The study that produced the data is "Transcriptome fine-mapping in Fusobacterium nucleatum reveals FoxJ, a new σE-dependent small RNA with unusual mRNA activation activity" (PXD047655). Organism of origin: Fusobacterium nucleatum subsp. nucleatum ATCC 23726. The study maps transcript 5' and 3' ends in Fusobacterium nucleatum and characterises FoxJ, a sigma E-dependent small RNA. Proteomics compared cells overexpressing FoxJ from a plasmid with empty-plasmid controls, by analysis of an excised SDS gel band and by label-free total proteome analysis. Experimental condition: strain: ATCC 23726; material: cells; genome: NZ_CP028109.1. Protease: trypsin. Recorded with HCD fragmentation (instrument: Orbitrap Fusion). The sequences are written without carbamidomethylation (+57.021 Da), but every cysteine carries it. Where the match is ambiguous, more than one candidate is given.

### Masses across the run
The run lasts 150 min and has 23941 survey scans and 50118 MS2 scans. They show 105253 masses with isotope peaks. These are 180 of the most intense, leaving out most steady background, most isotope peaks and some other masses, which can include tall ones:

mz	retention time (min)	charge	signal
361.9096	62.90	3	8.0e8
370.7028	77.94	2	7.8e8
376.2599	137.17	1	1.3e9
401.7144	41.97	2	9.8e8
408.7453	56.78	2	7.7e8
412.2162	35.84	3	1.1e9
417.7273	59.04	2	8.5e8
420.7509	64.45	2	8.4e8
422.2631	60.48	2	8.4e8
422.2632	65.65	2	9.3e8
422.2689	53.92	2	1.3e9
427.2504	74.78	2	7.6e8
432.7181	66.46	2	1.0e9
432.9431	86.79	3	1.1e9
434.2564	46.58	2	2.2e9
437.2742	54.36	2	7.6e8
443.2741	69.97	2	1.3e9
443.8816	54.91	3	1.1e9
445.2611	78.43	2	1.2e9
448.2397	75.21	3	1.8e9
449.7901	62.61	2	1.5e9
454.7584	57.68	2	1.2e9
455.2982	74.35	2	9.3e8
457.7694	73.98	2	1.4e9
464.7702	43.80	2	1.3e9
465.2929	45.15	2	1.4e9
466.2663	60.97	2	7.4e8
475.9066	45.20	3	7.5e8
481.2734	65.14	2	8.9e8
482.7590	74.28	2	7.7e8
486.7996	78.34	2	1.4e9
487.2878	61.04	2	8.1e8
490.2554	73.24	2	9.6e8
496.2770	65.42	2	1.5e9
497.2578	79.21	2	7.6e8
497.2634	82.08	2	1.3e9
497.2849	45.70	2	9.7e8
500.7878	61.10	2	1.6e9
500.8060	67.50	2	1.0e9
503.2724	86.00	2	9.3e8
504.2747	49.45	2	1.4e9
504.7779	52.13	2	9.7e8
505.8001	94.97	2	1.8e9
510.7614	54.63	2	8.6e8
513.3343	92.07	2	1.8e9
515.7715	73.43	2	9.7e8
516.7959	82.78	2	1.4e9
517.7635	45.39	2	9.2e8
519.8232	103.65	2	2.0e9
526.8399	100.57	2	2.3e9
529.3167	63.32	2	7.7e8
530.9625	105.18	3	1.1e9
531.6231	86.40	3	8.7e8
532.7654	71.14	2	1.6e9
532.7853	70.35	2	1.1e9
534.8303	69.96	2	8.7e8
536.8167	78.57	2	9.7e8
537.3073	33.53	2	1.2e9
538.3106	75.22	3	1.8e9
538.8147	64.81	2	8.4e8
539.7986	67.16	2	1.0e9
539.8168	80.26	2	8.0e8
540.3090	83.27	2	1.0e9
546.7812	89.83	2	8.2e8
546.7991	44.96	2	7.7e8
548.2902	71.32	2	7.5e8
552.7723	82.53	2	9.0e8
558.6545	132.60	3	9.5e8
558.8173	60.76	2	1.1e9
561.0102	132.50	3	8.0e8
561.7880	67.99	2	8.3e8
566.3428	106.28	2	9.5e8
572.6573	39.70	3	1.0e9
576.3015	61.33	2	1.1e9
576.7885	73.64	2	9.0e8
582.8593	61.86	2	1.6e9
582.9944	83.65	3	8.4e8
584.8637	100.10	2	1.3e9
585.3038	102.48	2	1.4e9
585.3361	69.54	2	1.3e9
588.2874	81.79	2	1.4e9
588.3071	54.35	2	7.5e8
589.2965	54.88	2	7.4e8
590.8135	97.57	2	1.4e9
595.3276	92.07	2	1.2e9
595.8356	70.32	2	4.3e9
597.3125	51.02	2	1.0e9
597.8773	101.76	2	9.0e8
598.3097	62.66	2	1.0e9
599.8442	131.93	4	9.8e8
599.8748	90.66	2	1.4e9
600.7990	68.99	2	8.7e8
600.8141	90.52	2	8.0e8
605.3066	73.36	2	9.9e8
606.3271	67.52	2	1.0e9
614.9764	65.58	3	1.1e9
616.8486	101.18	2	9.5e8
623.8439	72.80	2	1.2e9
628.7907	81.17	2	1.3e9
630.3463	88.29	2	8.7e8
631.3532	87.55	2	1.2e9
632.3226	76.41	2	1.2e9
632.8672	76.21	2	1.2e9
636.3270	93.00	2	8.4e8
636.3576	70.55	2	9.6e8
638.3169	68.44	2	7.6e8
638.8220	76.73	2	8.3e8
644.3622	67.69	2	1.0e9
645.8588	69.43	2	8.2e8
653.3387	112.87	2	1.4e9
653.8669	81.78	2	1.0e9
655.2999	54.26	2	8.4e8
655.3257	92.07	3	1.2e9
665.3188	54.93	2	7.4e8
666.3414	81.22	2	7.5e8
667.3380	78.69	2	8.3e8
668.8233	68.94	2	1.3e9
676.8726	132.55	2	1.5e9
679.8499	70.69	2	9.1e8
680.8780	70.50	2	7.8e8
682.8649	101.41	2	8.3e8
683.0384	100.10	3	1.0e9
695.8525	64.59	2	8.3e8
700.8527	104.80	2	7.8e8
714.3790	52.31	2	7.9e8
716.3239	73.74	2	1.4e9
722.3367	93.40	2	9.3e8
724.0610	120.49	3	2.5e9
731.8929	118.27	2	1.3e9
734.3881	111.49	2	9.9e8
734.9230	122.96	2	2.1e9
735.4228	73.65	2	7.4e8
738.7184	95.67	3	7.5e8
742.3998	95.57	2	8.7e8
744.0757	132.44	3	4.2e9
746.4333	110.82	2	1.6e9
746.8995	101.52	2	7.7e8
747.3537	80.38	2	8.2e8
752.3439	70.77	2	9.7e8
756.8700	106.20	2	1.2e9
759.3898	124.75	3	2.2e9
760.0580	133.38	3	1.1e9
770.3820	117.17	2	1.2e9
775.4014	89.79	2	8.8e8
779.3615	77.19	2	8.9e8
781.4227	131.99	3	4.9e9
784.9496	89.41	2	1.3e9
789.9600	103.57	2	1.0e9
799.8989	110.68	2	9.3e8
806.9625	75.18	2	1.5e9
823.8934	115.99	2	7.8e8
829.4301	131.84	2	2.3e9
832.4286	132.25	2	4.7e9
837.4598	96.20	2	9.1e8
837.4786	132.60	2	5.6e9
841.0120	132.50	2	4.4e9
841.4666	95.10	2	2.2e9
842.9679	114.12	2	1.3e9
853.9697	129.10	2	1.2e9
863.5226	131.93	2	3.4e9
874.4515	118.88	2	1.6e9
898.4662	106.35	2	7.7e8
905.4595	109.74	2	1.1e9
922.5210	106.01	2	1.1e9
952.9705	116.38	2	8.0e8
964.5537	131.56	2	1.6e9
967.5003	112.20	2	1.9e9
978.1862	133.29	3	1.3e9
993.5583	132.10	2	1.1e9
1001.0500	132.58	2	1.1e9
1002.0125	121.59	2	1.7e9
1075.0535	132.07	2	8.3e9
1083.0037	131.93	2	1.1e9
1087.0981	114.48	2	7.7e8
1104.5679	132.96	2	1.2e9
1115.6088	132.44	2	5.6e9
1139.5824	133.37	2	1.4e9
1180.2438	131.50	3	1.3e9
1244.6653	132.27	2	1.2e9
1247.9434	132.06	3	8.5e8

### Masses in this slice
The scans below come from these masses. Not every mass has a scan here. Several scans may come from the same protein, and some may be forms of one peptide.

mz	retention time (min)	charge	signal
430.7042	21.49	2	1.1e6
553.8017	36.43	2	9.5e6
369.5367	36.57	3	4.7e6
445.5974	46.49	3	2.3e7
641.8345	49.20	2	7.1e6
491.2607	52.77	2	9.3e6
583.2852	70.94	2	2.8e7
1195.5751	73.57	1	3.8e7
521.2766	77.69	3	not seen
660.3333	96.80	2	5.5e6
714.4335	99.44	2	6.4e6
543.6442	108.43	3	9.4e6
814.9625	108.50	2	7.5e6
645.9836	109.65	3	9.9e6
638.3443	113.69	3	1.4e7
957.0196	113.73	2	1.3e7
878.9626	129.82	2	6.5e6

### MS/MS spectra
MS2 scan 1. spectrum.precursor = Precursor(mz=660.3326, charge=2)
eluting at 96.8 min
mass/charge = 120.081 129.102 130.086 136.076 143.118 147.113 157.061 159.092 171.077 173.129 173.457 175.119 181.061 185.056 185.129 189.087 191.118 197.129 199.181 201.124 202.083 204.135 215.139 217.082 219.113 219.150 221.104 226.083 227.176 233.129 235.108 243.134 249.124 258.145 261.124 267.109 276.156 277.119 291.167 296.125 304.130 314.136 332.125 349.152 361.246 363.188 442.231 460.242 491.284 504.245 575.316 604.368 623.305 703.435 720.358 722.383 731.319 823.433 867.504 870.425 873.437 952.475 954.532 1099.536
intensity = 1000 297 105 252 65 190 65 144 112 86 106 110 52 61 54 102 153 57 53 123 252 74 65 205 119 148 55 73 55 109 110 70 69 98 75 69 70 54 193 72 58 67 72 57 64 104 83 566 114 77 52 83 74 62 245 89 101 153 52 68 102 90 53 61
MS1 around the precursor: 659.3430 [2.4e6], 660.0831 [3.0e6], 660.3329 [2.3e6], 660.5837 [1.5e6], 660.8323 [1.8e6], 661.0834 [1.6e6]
Peptide matches: no peptide assigned

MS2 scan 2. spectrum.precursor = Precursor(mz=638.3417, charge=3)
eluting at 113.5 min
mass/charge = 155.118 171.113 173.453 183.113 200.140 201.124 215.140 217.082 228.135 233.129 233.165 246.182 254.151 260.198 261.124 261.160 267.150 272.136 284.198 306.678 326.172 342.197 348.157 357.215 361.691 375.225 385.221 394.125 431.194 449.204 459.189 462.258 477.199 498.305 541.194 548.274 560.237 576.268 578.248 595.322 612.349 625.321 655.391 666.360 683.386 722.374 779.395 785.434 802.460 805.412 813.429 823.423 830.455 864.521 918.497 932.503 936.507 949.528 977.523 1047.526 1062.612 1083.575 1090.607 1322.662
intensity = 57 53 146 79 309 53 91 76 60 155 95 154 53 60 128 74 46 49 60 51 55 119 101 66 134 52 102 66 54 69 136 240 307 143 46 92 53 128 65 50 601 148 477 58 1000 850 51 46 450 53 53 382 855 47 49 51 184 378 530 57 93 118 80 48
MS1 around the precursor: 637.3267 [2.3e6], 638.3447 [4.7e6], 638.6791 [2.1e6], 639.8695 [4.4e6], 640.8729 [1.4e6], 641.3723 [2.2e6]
Peptide matches:
1) RDILNAFFLTPYSEVK | firm, 99%
Source protein: Uracil-DNA glycosylase (ung, Q8R634)
Marked peaks: 246.182: y2; 375.225: y3; 462.258: y4; 625.321: y5; 722.374: y6; 361.691: y6++; 823.423: y7; 936.507: y8; 1083.575: y9; 272.136: b2; 385.221: b3; 498.305: b4; 612.349: b5; 306.678: b5++; 683.386: b6; 342.197: b6++; 830.455: b7; 977.523: b8; 1090.607: b9; 357.215: y3-H2O; 805.412: y7-H2O; 918.497: y8-H2O; 595.322: b5-NH3; 666.360: b6-NH3; 813.429: b7-NH3; 655.391: a6; 802.460: a7; 949.528: a8; 1062.612: a9; 200.140: internal-LN-CO; 215.140: internal-LT; 217.082: internal-SE; 228.135: internal-LN; 233.129: internal-PY-CO; 233.165: internal-FL-CO; 261.124: internal-PY; 261.160: internal-FL; 348.157: internal-PYS; 449.204: internal-TPYS; 477.199: internal-PYSE; 576.268: internal-PYSEV

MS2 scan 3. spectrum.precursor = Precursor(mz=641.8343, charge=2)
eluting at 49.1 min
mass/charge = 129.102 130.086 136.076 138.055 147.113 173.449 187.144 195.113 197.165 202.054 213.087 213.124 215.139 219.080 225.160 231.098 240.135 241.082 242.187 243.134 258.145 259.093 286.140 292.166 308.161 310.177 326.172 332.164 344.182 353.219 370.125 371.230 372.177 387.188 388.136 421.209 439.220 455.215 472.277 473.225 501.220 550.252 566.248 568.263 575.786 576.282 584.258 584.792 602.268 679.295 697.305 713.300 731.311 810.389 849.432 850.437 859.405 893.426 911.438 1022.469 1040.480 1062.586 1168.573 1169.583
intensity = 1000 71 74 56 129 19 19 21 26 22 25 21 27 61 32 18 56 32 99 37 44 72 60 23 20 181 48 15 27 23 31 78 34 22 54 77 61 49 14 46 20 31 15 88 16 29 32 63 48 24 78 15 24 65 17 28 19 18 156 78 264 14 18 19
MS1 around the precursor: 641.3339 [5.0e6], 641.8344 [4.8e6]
Peptide matches:
1) LKETLEEEYK picked at isotope +1 | firm, 99%
Source protein: Uracil-DNA glycosylase (ung, Q8R634)
Marked peaks: 147.113: y1; 310.177: y2; 439.220: y3; 568.263: y4; 697.305: y5; 810.389: y6; 911.438: y7; 1040.480: y8; 1168.573: y9; 584.792: y9++; 242.187: b2; 371.230: b3; 472.277: b4; 129.102: y1-H2O; 130.086: y1-NH3; 292.166: y2-H2O; 421.209: y3-H2O; 550.252: y4-H2O; 679.295: y5-H2O; 893.426: y7-H2O; 1022.469: y8-H2O; 575.786: y9-H2O++; 576.282: y9-NH3++; 225.160: b2-NH3; 353.219: b3-H2O; 187.144: internal-TL-CO; 213.087: internal-ET-H2O; 215.139: internal-TL; 231.098: internal-ET; 240.135: internal-KE-H2O; 241.082: internal-EE-H2O; 243.134: internal-LE; 258.145: internal-KE; 259.093: internal-EE; 326.172: internal-ETL-H2O; 344.182: internal-ETL; 370.125: internal-EEE-H2O; 372.177: internal-LEE; 388.136: internal-EEE; 473.225: internal-ETLE; 501.220: internal-LEEE; 136.076: imm. Y; 1169.583: y9 iso1

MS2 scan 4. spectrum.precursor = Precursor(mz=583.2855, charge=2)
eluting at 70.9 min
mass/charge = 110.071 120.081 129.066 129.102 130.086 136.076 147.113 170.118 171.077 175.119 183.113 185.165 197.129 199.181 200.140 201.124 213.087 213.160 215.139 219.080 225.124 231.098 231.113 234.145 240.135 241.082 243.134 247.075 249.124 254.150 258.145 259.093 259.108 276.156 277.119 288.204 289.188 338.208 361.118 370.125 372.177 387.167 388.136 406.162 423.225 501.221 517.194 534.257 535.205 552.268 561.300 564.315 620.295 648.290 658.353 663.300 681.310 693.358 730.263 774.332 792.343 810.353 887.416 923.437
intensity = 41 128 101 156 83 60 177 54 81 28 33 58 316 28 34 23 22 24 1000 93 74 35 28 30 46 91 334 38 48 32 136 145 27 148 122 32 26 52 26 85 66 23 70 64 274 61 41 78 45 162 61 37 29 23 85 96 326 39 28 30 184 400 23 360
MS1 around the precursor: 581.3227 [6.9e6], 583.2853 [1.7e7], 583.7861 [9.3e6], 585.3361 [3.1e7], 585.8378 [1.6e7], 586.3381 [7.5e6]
Peptide matches:
1) EILEEEFEK | firm, 99%
Source protein: Uracil-DNA glycosylase (ung, Q8R634)
Marked peaks: 147.113: y1; 276.156: y2; 423.225: y3; 552.268: y4; 681.310: y5; 810.353: y6; 923.437: y7; 243.134: b2; 129.102: y1-H2O; 130.086: y1-NH3; 258.145: y2-H2O; 534.257: y4-H2O; 663.300: y5-H2O; 792.343: y6-H2O; 225.124: b2-H2O; 338.208: b3-H2O; 215.139: a2; 231.098: internal-EE-CO; 241.082: internal-EE-H2O; 249.124: internal-EF-CO; 259.093: internal-EE; 259.108: internal-EF-H2O; 277.119: internal-EF; 370.125: internal-EEE-H2O; 372.177: internal-LEE; 388.136: internal-EEE; 406.162: internal-EEF; 501.221: internal-LEEE; 535.205: internal-EEEF; 120.081: imm. F

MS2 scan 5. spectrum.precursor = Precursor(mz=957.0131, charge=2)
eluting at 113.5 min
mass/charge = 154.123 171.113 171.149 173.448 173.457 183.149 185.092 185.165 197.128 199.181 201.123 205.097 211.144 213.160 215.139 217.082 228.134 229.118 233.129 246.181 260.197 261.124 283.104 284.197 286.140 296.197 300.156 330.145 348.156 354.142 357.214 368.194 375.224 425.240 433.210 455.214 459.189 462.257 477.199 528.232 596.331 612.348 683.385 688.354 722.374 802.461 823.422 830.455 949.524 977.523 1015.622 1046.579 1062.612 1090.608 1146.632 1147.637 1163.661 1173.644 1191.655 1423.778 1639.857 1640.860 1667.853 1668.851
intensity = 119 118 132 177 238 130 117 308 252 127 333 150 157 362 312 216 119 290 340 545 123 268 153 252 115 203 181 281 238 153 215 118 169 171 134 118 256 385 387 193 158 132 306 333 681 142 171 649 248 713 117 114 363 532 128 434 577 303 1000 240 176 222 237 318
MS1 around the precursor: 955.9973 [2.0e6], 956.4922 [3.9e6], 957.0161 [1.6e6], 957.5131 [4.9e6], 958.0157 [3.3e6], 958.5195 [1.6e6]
Same neutral mass as scan 2, in a different charge state and at about the same time. The peaks in common include that scan's b7, b8, b9, y2, y3, y4, y6 and y7.
Peptide matches:
1) RDILNAFFLTPYSEVK | firm, 99%
Source protein: Uracil-DNA glycosylase (ung, Q8R634)
Marked peaks: 246.181: y2; 375.224: y3; 462.257: y4; 722.374: y6; 823.422: y7; 612.348: b5; 683.385: b6; 830.455: b7; 977.523: b8; 1090.608: b9; 1191.655: b10; 596.331: b10++; 1667.853: b14; 357.214: y3-H2O; 368.194: b3-NH3; 1173.644: b10-H2O; 802.461: a7; 949.524: a8; 1062.612: a9; 1163.661: a10; 1639.857: a14; 330.145: internal-PYS-H2O; 348.156: internal-PYS; 477.199: internal-PYSE; 1640.860: a14 iso1; 1668.851: b14 iso1

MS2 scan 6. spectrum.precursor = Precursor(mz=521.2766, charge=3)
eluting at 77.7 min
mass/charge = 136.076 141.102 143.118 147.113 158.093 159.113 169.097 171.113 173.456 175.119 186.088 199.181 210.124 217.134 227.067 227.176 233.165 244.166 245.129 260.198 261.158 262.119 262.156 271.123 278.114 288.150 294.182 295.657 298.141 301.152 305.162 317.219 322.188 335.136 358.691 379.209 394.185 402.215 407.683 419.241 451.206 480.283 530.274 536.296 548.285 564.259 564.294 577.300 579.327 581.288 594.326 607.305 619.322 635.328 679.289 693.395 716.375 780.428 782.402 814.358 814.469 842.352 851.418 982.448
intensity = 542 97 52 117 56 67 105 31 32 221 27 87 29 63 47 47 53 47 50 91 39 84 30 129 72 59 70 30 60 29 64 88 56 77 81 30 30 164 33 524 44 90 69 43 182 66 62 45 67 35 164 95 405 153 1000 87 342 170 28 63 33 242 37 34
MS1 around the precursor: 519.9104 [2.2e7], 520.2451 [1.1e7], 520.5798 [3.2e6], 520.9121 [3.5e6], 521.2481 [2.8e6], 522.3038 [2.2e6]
Peptide matches:
1) GQAHGLAFSVNYGIK | firm, 99%
Source protein: a variant or close relative of Uracil-DNA glycosylase (ung, Q8R634)
Marked peaks: 147.113: y1; 260.198: y2; 317.219: y3; 159.113: y3++; 480.283: y4; 594.326: y5; 693.395: y6; 780.428: y7; 186.088: b2; 394.185: b4; 451.206: b5; 564.294: b6; 635.328: b7; 782.402: b8; 577.300: y5-NH3; 851.418: b9-H2O; 158.093: a2; 536.296: a6; 301.152: internal-SVN; 335.136: internal-NYG; 379.209: internal-AHGL; 136.076: imm. Y

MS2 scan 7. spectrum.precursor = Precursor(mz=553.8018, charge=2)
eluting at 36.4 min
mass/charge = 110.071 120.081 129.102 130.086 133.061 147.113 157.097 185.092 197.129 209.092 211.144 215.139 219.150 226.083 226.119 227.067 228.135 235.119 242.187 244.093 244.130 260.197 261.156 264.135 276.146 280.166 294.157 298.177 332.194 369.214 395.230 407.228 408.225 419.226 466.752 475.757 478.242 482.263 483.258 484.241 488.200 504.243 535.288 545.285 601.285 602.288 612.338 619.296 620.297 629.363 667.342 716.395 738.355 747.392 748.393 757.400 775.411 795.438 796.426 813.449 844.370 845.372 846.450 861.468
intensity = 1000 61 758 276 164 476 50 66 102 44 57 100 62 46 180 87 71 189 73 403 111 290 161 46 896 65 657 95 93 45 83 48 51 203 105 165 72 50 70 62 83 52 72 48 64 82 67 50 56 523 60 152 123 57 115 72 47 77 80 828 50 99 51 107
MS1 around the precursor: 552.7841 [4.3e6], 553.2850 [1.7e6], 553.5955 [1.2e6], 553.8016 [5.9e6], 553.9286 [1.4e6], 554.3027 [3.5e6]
Peptide matches:
1) GVHPSPLSANK | firm, 99%
Source protein: Uracil-DNA glycosylase (ung, Q8R634)
Marked peaks: 147.113: y1; 261.156: y2; 332.194: y3; 419.226: y4; 629.363: y6; 716.395: y7; 813.449: y8; 407.228: y8++; 475.757: y9++; 157.097: b2; 294.157: b3; 478.242: b5; 775.411: b8; 846.450: b9; 130.086: y1-NH3; 244.130: y2-NH3; 612.338: y6-NH3; 795.438: y8-H2O; 796.426: y8-NH3; 466.752: y9-H2O++; 276.146: b3-H2O; 757.400: b8-H2O; 129.102: a2; 545.285: prec-NH3++; 185.092: internal-PS; 211.144: internal-PL; 235.119: internal-HP; 280.166: internal-SPL-H2O; 298.177: internal-SPL; 369.214: internal-PLSA; 395.230: internal-PSPL; 482.263: internal-PSPLS; 483.258: internal-PLSAN; 110.071: imm. H

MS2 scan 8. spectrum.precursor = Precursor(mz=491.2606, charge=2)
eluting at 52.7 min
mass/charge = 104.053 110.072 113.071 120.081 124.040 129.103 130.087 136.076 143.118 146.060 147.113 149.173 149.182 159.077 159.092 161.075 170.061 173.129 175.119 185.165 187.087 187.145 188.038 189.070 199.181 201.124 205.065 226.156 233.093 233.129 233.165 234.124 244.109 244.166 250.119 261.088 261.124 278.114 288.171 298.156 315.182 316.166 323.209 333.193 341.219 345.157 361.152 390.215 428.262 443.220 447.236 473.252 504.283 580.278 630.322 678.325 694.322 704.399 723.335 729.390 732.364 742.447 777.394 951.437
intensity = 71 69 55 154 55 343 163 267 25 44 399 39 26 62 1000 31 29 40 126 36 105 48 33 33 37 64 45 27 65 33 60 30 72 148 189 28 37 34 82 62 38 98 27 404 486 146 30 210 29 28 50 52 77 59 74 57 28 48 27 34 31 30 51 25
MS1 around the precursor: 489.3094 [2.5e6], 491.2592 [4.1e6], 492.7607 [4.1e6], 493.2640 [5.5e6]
Peptide matches:
1) NYTVYPPK | good, 90%
Source protein: Uracil-DNA glycosylase (ung, Q8R634)
Marked peaks: 147.113: y1; 244.166: y2; 341.219: y3; 504.283: y4; 704.399: y6; 278.114: b2; 129.103: y1-H2O; 130.087: y1-NH3; 226.156: y2-H2O; 323.209: y3-H2O; 261.088: b2-NH3; 361.152: b3-H2O; 250.119: a2; 136.076: imm. Y

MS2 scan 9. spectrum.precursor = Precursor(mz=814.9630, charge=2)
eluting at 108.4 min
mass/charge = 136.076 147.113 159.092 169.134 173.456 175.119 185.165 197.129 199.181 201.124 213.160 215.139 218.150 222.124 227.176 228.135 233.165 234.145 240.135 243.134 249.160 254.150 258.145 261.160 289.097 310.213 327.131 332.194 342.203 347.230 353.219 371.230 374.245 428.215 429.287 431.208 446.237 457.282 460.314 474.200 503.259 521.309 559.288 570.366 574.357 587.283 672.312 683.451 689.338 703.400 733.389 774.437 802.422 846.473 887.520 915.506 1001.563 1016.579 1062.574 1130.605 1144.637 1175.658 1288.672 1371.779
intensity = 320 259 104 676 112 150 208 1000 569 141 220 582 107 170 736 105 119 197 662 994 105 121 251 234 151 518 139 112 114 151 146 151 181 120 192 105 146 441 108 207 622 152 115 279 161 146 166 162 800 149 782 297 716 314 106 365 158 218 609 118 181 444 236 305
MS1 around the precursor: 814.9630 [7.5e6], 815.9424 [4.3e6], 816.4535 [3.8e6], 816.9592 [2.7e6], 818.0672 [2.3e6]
Peptide matches:
1) EKPVIFILWGNNAK | firm, 99%
Source protein: Uracil-DNA glycosylase (ung, Q8R634)
Marked peaks: 147.113: y1; 218.150: y2; 332.194: y3; 446.237: y4; 503.259: y5; 689.338: y6; 802.422: y7; 915.506: y8; 1062.574: y9; 1175.658: y10; 1371.779: y12; 258.145: b2; 201.124: y2-NH3; 672.312: y6-NH3; 240.135: b2-H2O; 310.213: internal-PVI; 374.245: internal-IFI; 457.282: internal-PVIF; 570.366: internal-PVIFI; 683.451: internal-PVIFIL; 159.092: imm. W

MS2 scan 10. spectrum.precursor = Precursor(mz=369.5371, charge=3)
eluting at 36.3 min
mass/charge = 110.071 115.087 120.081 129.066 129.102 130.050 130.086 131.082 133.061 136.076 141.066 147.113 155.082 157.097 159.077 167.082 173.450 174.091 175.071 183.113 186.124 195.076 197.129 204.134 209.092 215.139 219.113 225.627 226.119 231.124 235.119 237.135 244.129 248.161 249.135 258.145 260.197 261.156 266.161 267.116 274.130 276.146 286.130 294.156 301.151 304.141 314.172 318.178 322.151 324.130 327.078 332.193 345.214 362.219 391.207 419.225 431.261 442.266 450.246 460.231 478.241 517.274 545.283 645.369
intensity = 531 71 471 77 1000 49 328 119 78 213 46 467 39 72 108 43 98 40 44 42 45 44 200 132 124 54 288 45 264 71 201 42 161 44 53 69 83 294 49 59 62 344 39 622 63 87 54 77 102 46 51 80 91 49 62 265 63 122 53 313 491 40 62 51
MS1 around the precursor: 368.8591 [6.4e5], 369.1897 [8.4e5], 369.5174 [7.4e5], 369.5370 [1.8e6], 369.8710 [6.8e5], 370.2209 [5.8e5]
Same neutral mass as scan 7, at another charge and at about the same time. The peaks in common include that scan's b2, b3, b5, y1, y2, y3 and y4.
Peptide matches:
1) GVHPSPLSANK | firm, 99%
Source protein: Uracil-DNA glycosylase (ung, Q8R634)
Marked peaks: 147.113: y1; 261.156: y2; 131.082: y2++; 332.193: y3; 419.225: y4; 157.097: b2; 294.156: b3; 391.207: b4; 478.241: b5; 130.086: y1-NH3; 244.129: y2-NH3; 258.145: y5-NH3++; 276.146: b3-H2O; 460.231: b5-H2O; 129.102: a2; 266.161: a3; 450.246: a5; 141.066: internal-SA-H2O; 159.077: internal-SA; 235.119: internal-HP; 237.135: internal-VH; 304.141: internal-HPS-H2O; 322.151: internal-HPS; 110.071: imm. H

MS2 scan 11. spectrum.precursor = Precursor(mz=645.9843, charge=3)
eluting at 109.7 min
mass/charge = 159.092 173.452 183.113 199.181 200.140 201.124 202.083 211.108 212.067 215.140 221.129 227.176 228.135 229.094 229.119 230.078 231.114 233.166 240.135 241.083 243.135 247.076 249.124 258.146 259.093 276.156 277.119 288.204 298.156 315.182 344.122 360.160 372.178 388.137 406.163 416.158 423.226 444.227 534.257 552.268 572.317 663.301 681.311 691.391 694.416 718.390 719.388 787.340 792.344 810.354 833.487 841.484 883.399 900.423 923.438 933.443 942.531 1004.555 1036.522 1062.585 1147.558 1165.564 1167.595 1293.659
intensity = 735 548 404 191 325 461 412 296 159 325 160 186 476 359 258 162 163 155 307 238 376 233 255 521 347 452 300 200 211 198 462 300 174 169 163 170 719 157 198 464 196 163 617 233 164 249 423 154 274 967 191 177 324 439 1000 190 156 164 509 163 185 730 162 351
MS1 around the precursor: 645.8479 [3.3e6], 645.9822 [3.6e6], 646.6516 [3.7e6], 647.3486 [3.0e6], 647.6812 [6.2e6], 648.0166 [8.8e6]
Compared with scan 4, this peptide measures about 770.37 Da heavier. The peaks in common include that scan's y2, y3, y4, y5, y6 and y7.
Peptide matches:
1) INNDWKEILEEEFEK | firm, 99%
Source protein: Uracil-DNA glycosylase (ung, Q8R634)
Marked peaks: 276.156: y2; 423.226: y3; 552.268: y4; 681.311: y5; 810.354: y6; 923.438: y7; 1036.522: y8; 1165.564: y9; 1293.659: y10; 228.135: b2; 900.423: b7; 258.146: y2-H2O; 534.257: y4-H2O; 663.301: y5-H2O; 792.344: y6-H2O; 1147.558: y9-H2O; 211.108: b2-NH3; 883.399: b7-NH3; 200.140: a2; 199.181: internal-IL-CO; 202.083: internal-ND-CO; 215.140: internal-EI-CO; 227.176: internal-IL; 229.094: internal-NN; 230.078: internal-ND; 241.083: internal-EE-H2O; 243.135: internal-EI; 249.124: internal-EF-CO; 259.093: internal-EE; 277.119: internal-EF; 315.182: internal-WK; 344.122: internal-NND; 372.178: internal-LEE; 388.137: internal-EEE; 406.163: internal-EEF; 416.158: internal-NDW; 444.227: internal-WKE; 159.092: imm. W

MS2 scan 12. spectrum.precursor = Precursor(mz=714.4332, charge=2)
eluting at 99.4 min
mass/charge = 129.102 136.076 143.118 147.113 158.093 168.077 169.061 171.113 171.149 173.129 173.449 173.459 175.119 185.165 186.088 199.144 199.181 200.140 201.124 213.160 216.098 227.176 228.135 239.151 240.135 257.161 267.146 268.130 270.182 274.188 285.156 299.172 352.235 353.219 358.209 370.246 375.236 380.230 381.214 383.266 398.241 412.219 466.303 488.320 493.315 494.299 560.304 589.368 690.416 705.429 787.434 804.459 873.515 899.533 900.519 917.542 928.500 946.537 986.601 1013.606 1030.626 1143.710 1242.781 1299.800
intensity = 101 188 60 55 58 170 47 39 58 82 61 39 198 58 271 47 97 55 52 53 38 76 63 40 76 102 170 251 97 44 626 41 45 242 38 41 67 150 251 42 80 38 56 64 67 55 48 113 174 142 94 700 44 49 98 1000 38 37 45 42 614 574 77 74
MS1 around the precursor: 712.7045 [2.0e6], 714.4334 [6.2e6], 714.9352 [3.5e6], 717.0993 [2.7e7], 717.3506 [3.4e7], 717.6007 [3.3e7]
Peptide matches:
1) QGVLLLNTTLTVR | firm, 99%
Source protein: Uracil-DNA glycosylase (ung, Q8R634)
Marked peaks: 175.119: y1; 274.188: y2; 375.236: y3; 488.320: y4; 589.368: y5; 690.416: y6; 804.459: y7; 917.542: y8; 1030.626: y9; 1143.710: y10; 1242.781: y11; 1299.800: y12; 186.088: b2; 285.156: b3; 398.241: b4; 358.209: y3-NH3; 787.434: y7-NH3; 899.533: y8-H2O; 900.519: y8-NH3; 1013.606: y9-NH3; 168.077: b2-H2O; 169.061: b2-NH3; 267.146: b3-H2O; 268.130: b3-NH3; 380.230: b4-H2O; 381.214: b4-NH3; 493.315: b5-H2O; 494.299: b5-NH3; 158.093: a2; 257.161: a3; 370.246: a4; 705.429: prec-H2O++; 173.129: internal-TV-CO; 185.165: internal-VL-CO; 199.181: internal-LL-CO; 200.140: internal-LN-CO; 201.124: internal-TV; 213.160: internal-VL; 216.098: internal-NT; 227.176: internal-LL; 228.135: internal-LN; 270.182: internal-GVL; 383.266: internal-GVLL

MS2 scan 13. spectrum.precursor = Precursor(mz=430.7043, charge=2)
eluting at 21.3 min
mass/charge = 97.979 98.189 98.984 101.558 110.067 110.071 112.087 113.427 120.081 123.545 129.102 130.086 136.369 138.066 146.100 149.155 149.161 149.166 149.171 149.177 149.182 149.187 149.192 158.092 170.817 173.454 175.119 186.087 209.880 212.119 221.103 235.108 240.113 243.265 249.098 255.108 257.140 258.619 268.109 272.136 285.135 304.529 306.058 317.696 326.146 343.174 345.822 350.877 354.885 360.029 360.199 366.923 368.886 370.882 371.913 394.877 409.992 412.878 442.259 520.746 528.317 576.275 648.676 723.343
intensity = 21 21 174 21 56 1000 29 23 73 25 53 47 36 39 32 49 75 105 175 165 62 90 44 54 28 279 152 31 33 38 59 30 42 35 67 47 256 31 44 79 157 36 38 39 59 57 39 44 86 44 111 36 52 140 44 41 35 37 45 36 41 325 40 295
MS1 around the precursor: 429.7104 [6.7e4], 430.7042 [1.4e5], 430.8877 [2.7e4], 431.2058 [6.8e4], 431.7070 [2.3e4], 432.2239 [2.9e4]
Peptide matches:
1) HFSEANR | good, 95%
Source protein: Uracil-DNA glycosylase (ung, Q8R634)
Marked peaks: 175.119: y1; 360.199: y3; 576.275: y5; 723.343: y6; 285.135: b2; 158.092: y1-NH3; 272.136: y2-NH3; 343.174: y3-NH3; 257.140: a2; 186.087: internal-AN; 235.108: internal-FS; 110.071: imm. H; 112.087: imm. R-NH3; 120.081: imm. F

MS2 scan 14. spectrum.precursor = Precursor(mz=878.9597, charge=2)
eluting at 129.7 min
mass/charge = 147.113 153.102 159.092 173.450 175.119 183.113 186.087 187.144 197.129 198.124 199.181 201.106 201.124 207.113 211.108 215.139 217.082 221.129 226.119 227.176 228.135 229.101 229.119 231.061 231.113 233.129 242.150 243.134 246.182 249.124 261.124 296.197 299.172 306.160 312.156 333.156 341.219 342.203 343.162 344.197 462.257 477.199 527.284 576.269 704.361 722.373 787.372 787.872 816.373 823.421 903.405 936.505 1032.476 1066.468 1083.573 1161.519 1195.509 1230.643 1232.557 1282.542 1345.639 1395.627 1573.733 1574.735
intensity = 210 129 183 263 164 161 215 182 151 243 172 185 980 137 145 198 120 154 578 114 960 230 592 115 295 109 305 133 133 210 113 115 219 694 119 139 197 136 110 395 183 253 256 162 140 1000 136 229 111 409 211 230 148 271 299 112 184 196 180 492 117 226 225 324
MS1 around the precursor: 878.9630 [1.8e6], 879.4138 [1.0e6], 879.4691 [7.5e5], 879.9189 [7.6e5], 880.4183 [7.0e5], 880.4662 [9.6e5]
Relative to scan 2, the neutral mass is about 156.10 Da lighter. Shared peaks include that scan's y2, y4, y6, y7, y8 and y9. Shifted by that mass: that scan's b3 to 229.119 (b2 here), b4 to 342.203 (b3 here), b6 to 527.284 (b5 here).
Peptide matches:
1) DILNAFFLTPYSEVK | firm, 99%
Source protein: Uracil-DNA glycosylase (ung, Q8R634)
Marked peaks: 147.113: y1; 246.182: y2; 462.257: y4; 722.373: y6; 823.421: y7; 936.505: y8; 1083.573: y9; 1230.643: y10; 229.119: b2; 342.203: b3; 527.284: b5; 704.361: y6-H2O; 211.108: b2-H2O; 201.124: a2; 299.172: internal-LNA; 333.156: internal-NAF; 341.219: internal-ILN; 477.199: internal-PYSE; 576.269: internal-PYSEV

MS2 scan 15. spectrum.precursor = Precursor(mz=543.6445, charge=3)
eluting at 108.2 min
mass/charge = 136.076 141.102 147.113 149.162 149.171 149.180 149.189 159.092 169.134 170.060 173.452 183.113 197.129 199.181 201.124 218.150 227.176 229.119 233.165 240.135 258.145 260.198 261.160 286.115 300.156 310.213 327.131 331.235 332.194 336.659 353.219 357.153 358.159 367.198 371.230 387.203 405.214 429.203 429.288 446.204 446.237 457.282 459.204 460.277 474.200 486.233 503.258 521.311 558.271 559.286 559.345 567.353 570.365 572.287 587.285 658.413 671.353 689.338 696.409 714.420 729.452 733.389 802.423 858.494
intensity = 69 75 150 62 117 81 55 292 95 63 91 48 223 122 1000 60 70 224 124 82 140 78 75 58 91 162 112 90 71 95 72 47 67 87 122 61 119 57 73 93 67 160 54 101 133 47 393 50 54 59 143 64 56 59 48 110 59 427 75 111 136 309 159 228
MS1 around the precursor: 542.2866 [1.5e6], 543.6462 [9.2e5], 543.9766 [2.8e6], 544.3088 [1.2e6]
Same neutral mass as scan 9, in a different charge state and at about the same time. Shared peaks include that scan's b2, y1, y2, y3, y4, y5, y6 and y7.
Peptide matches:
1) EKPVIFILWGNNAK | firm, 99%
Source protein: Uracil-DNA glycosylase (ung, Q8R634)
Marked peaks: 147.113: y1; 218.150: y2; 332.194: y3; 446.237: y4; 503.258: y5; 689.338: y6; 802.423: y7; 258.145: b2; 567.353: b5; 714.420: b6; 201.124: y2-NH3; 486.233: y5-NH3; 336.659: y6-NH3++; 240.135: b2-H2O; 696.409: b6-H2O; 169.134: internal-PV-CO; 197.129: internal-PV; 199.181: internal-IL-CO; 227.176: internal-IL; 233.165: internal-IF-CO; 261.160: internal-IF; 286.115: internal-GNN; 310.213: internal-PVI; 357.153: internal-GNNA; 457.282: internal-PVIF; 570.365: internal-PVIFI; 159.092: imm. W

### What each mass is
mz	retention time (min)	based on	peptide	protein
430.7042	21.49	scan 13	HFSEANR	ung
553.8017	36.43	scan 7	GVHPSPLSANK	ung
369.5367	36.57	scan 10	GVHPSPLSANK	ung
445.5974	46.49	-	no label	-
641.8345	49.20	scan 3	LKETLEEEYK picked at isotope +1	ung
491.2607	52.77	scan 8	NYTVYPPK	ung
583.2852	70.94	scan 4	EILEEEFEK	ung
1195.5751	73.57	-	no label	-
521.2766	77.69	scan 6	GQAHGLAFSVNYGIK	a variant or close relative of ung
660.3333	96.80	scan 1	no label	-
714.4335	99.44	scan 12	QGVLLLNTTLTVR	ung
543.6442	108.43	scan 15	EKPVIFILWGNNAK	ung
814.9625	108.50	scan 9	EKPVIFILWGNNAK	ung
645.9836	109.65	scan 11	INNDWKEILEEEFEK	ung
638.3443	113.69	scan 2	RDILNAFFLTPYSEVK	ung
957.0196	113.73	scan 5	RDILNAFFLTPYSEVK	ung
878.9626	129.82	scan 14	DILNAFFLTPYSEVK	ung

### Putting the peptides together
- Scans 2, 3, 4, 5, 6, 7, 8, 9, 10, 11, 12, 13, 14 and 15: 11 peptides of Uracil-DNA glycosylase (ung, Q8R634) or of its close relatives.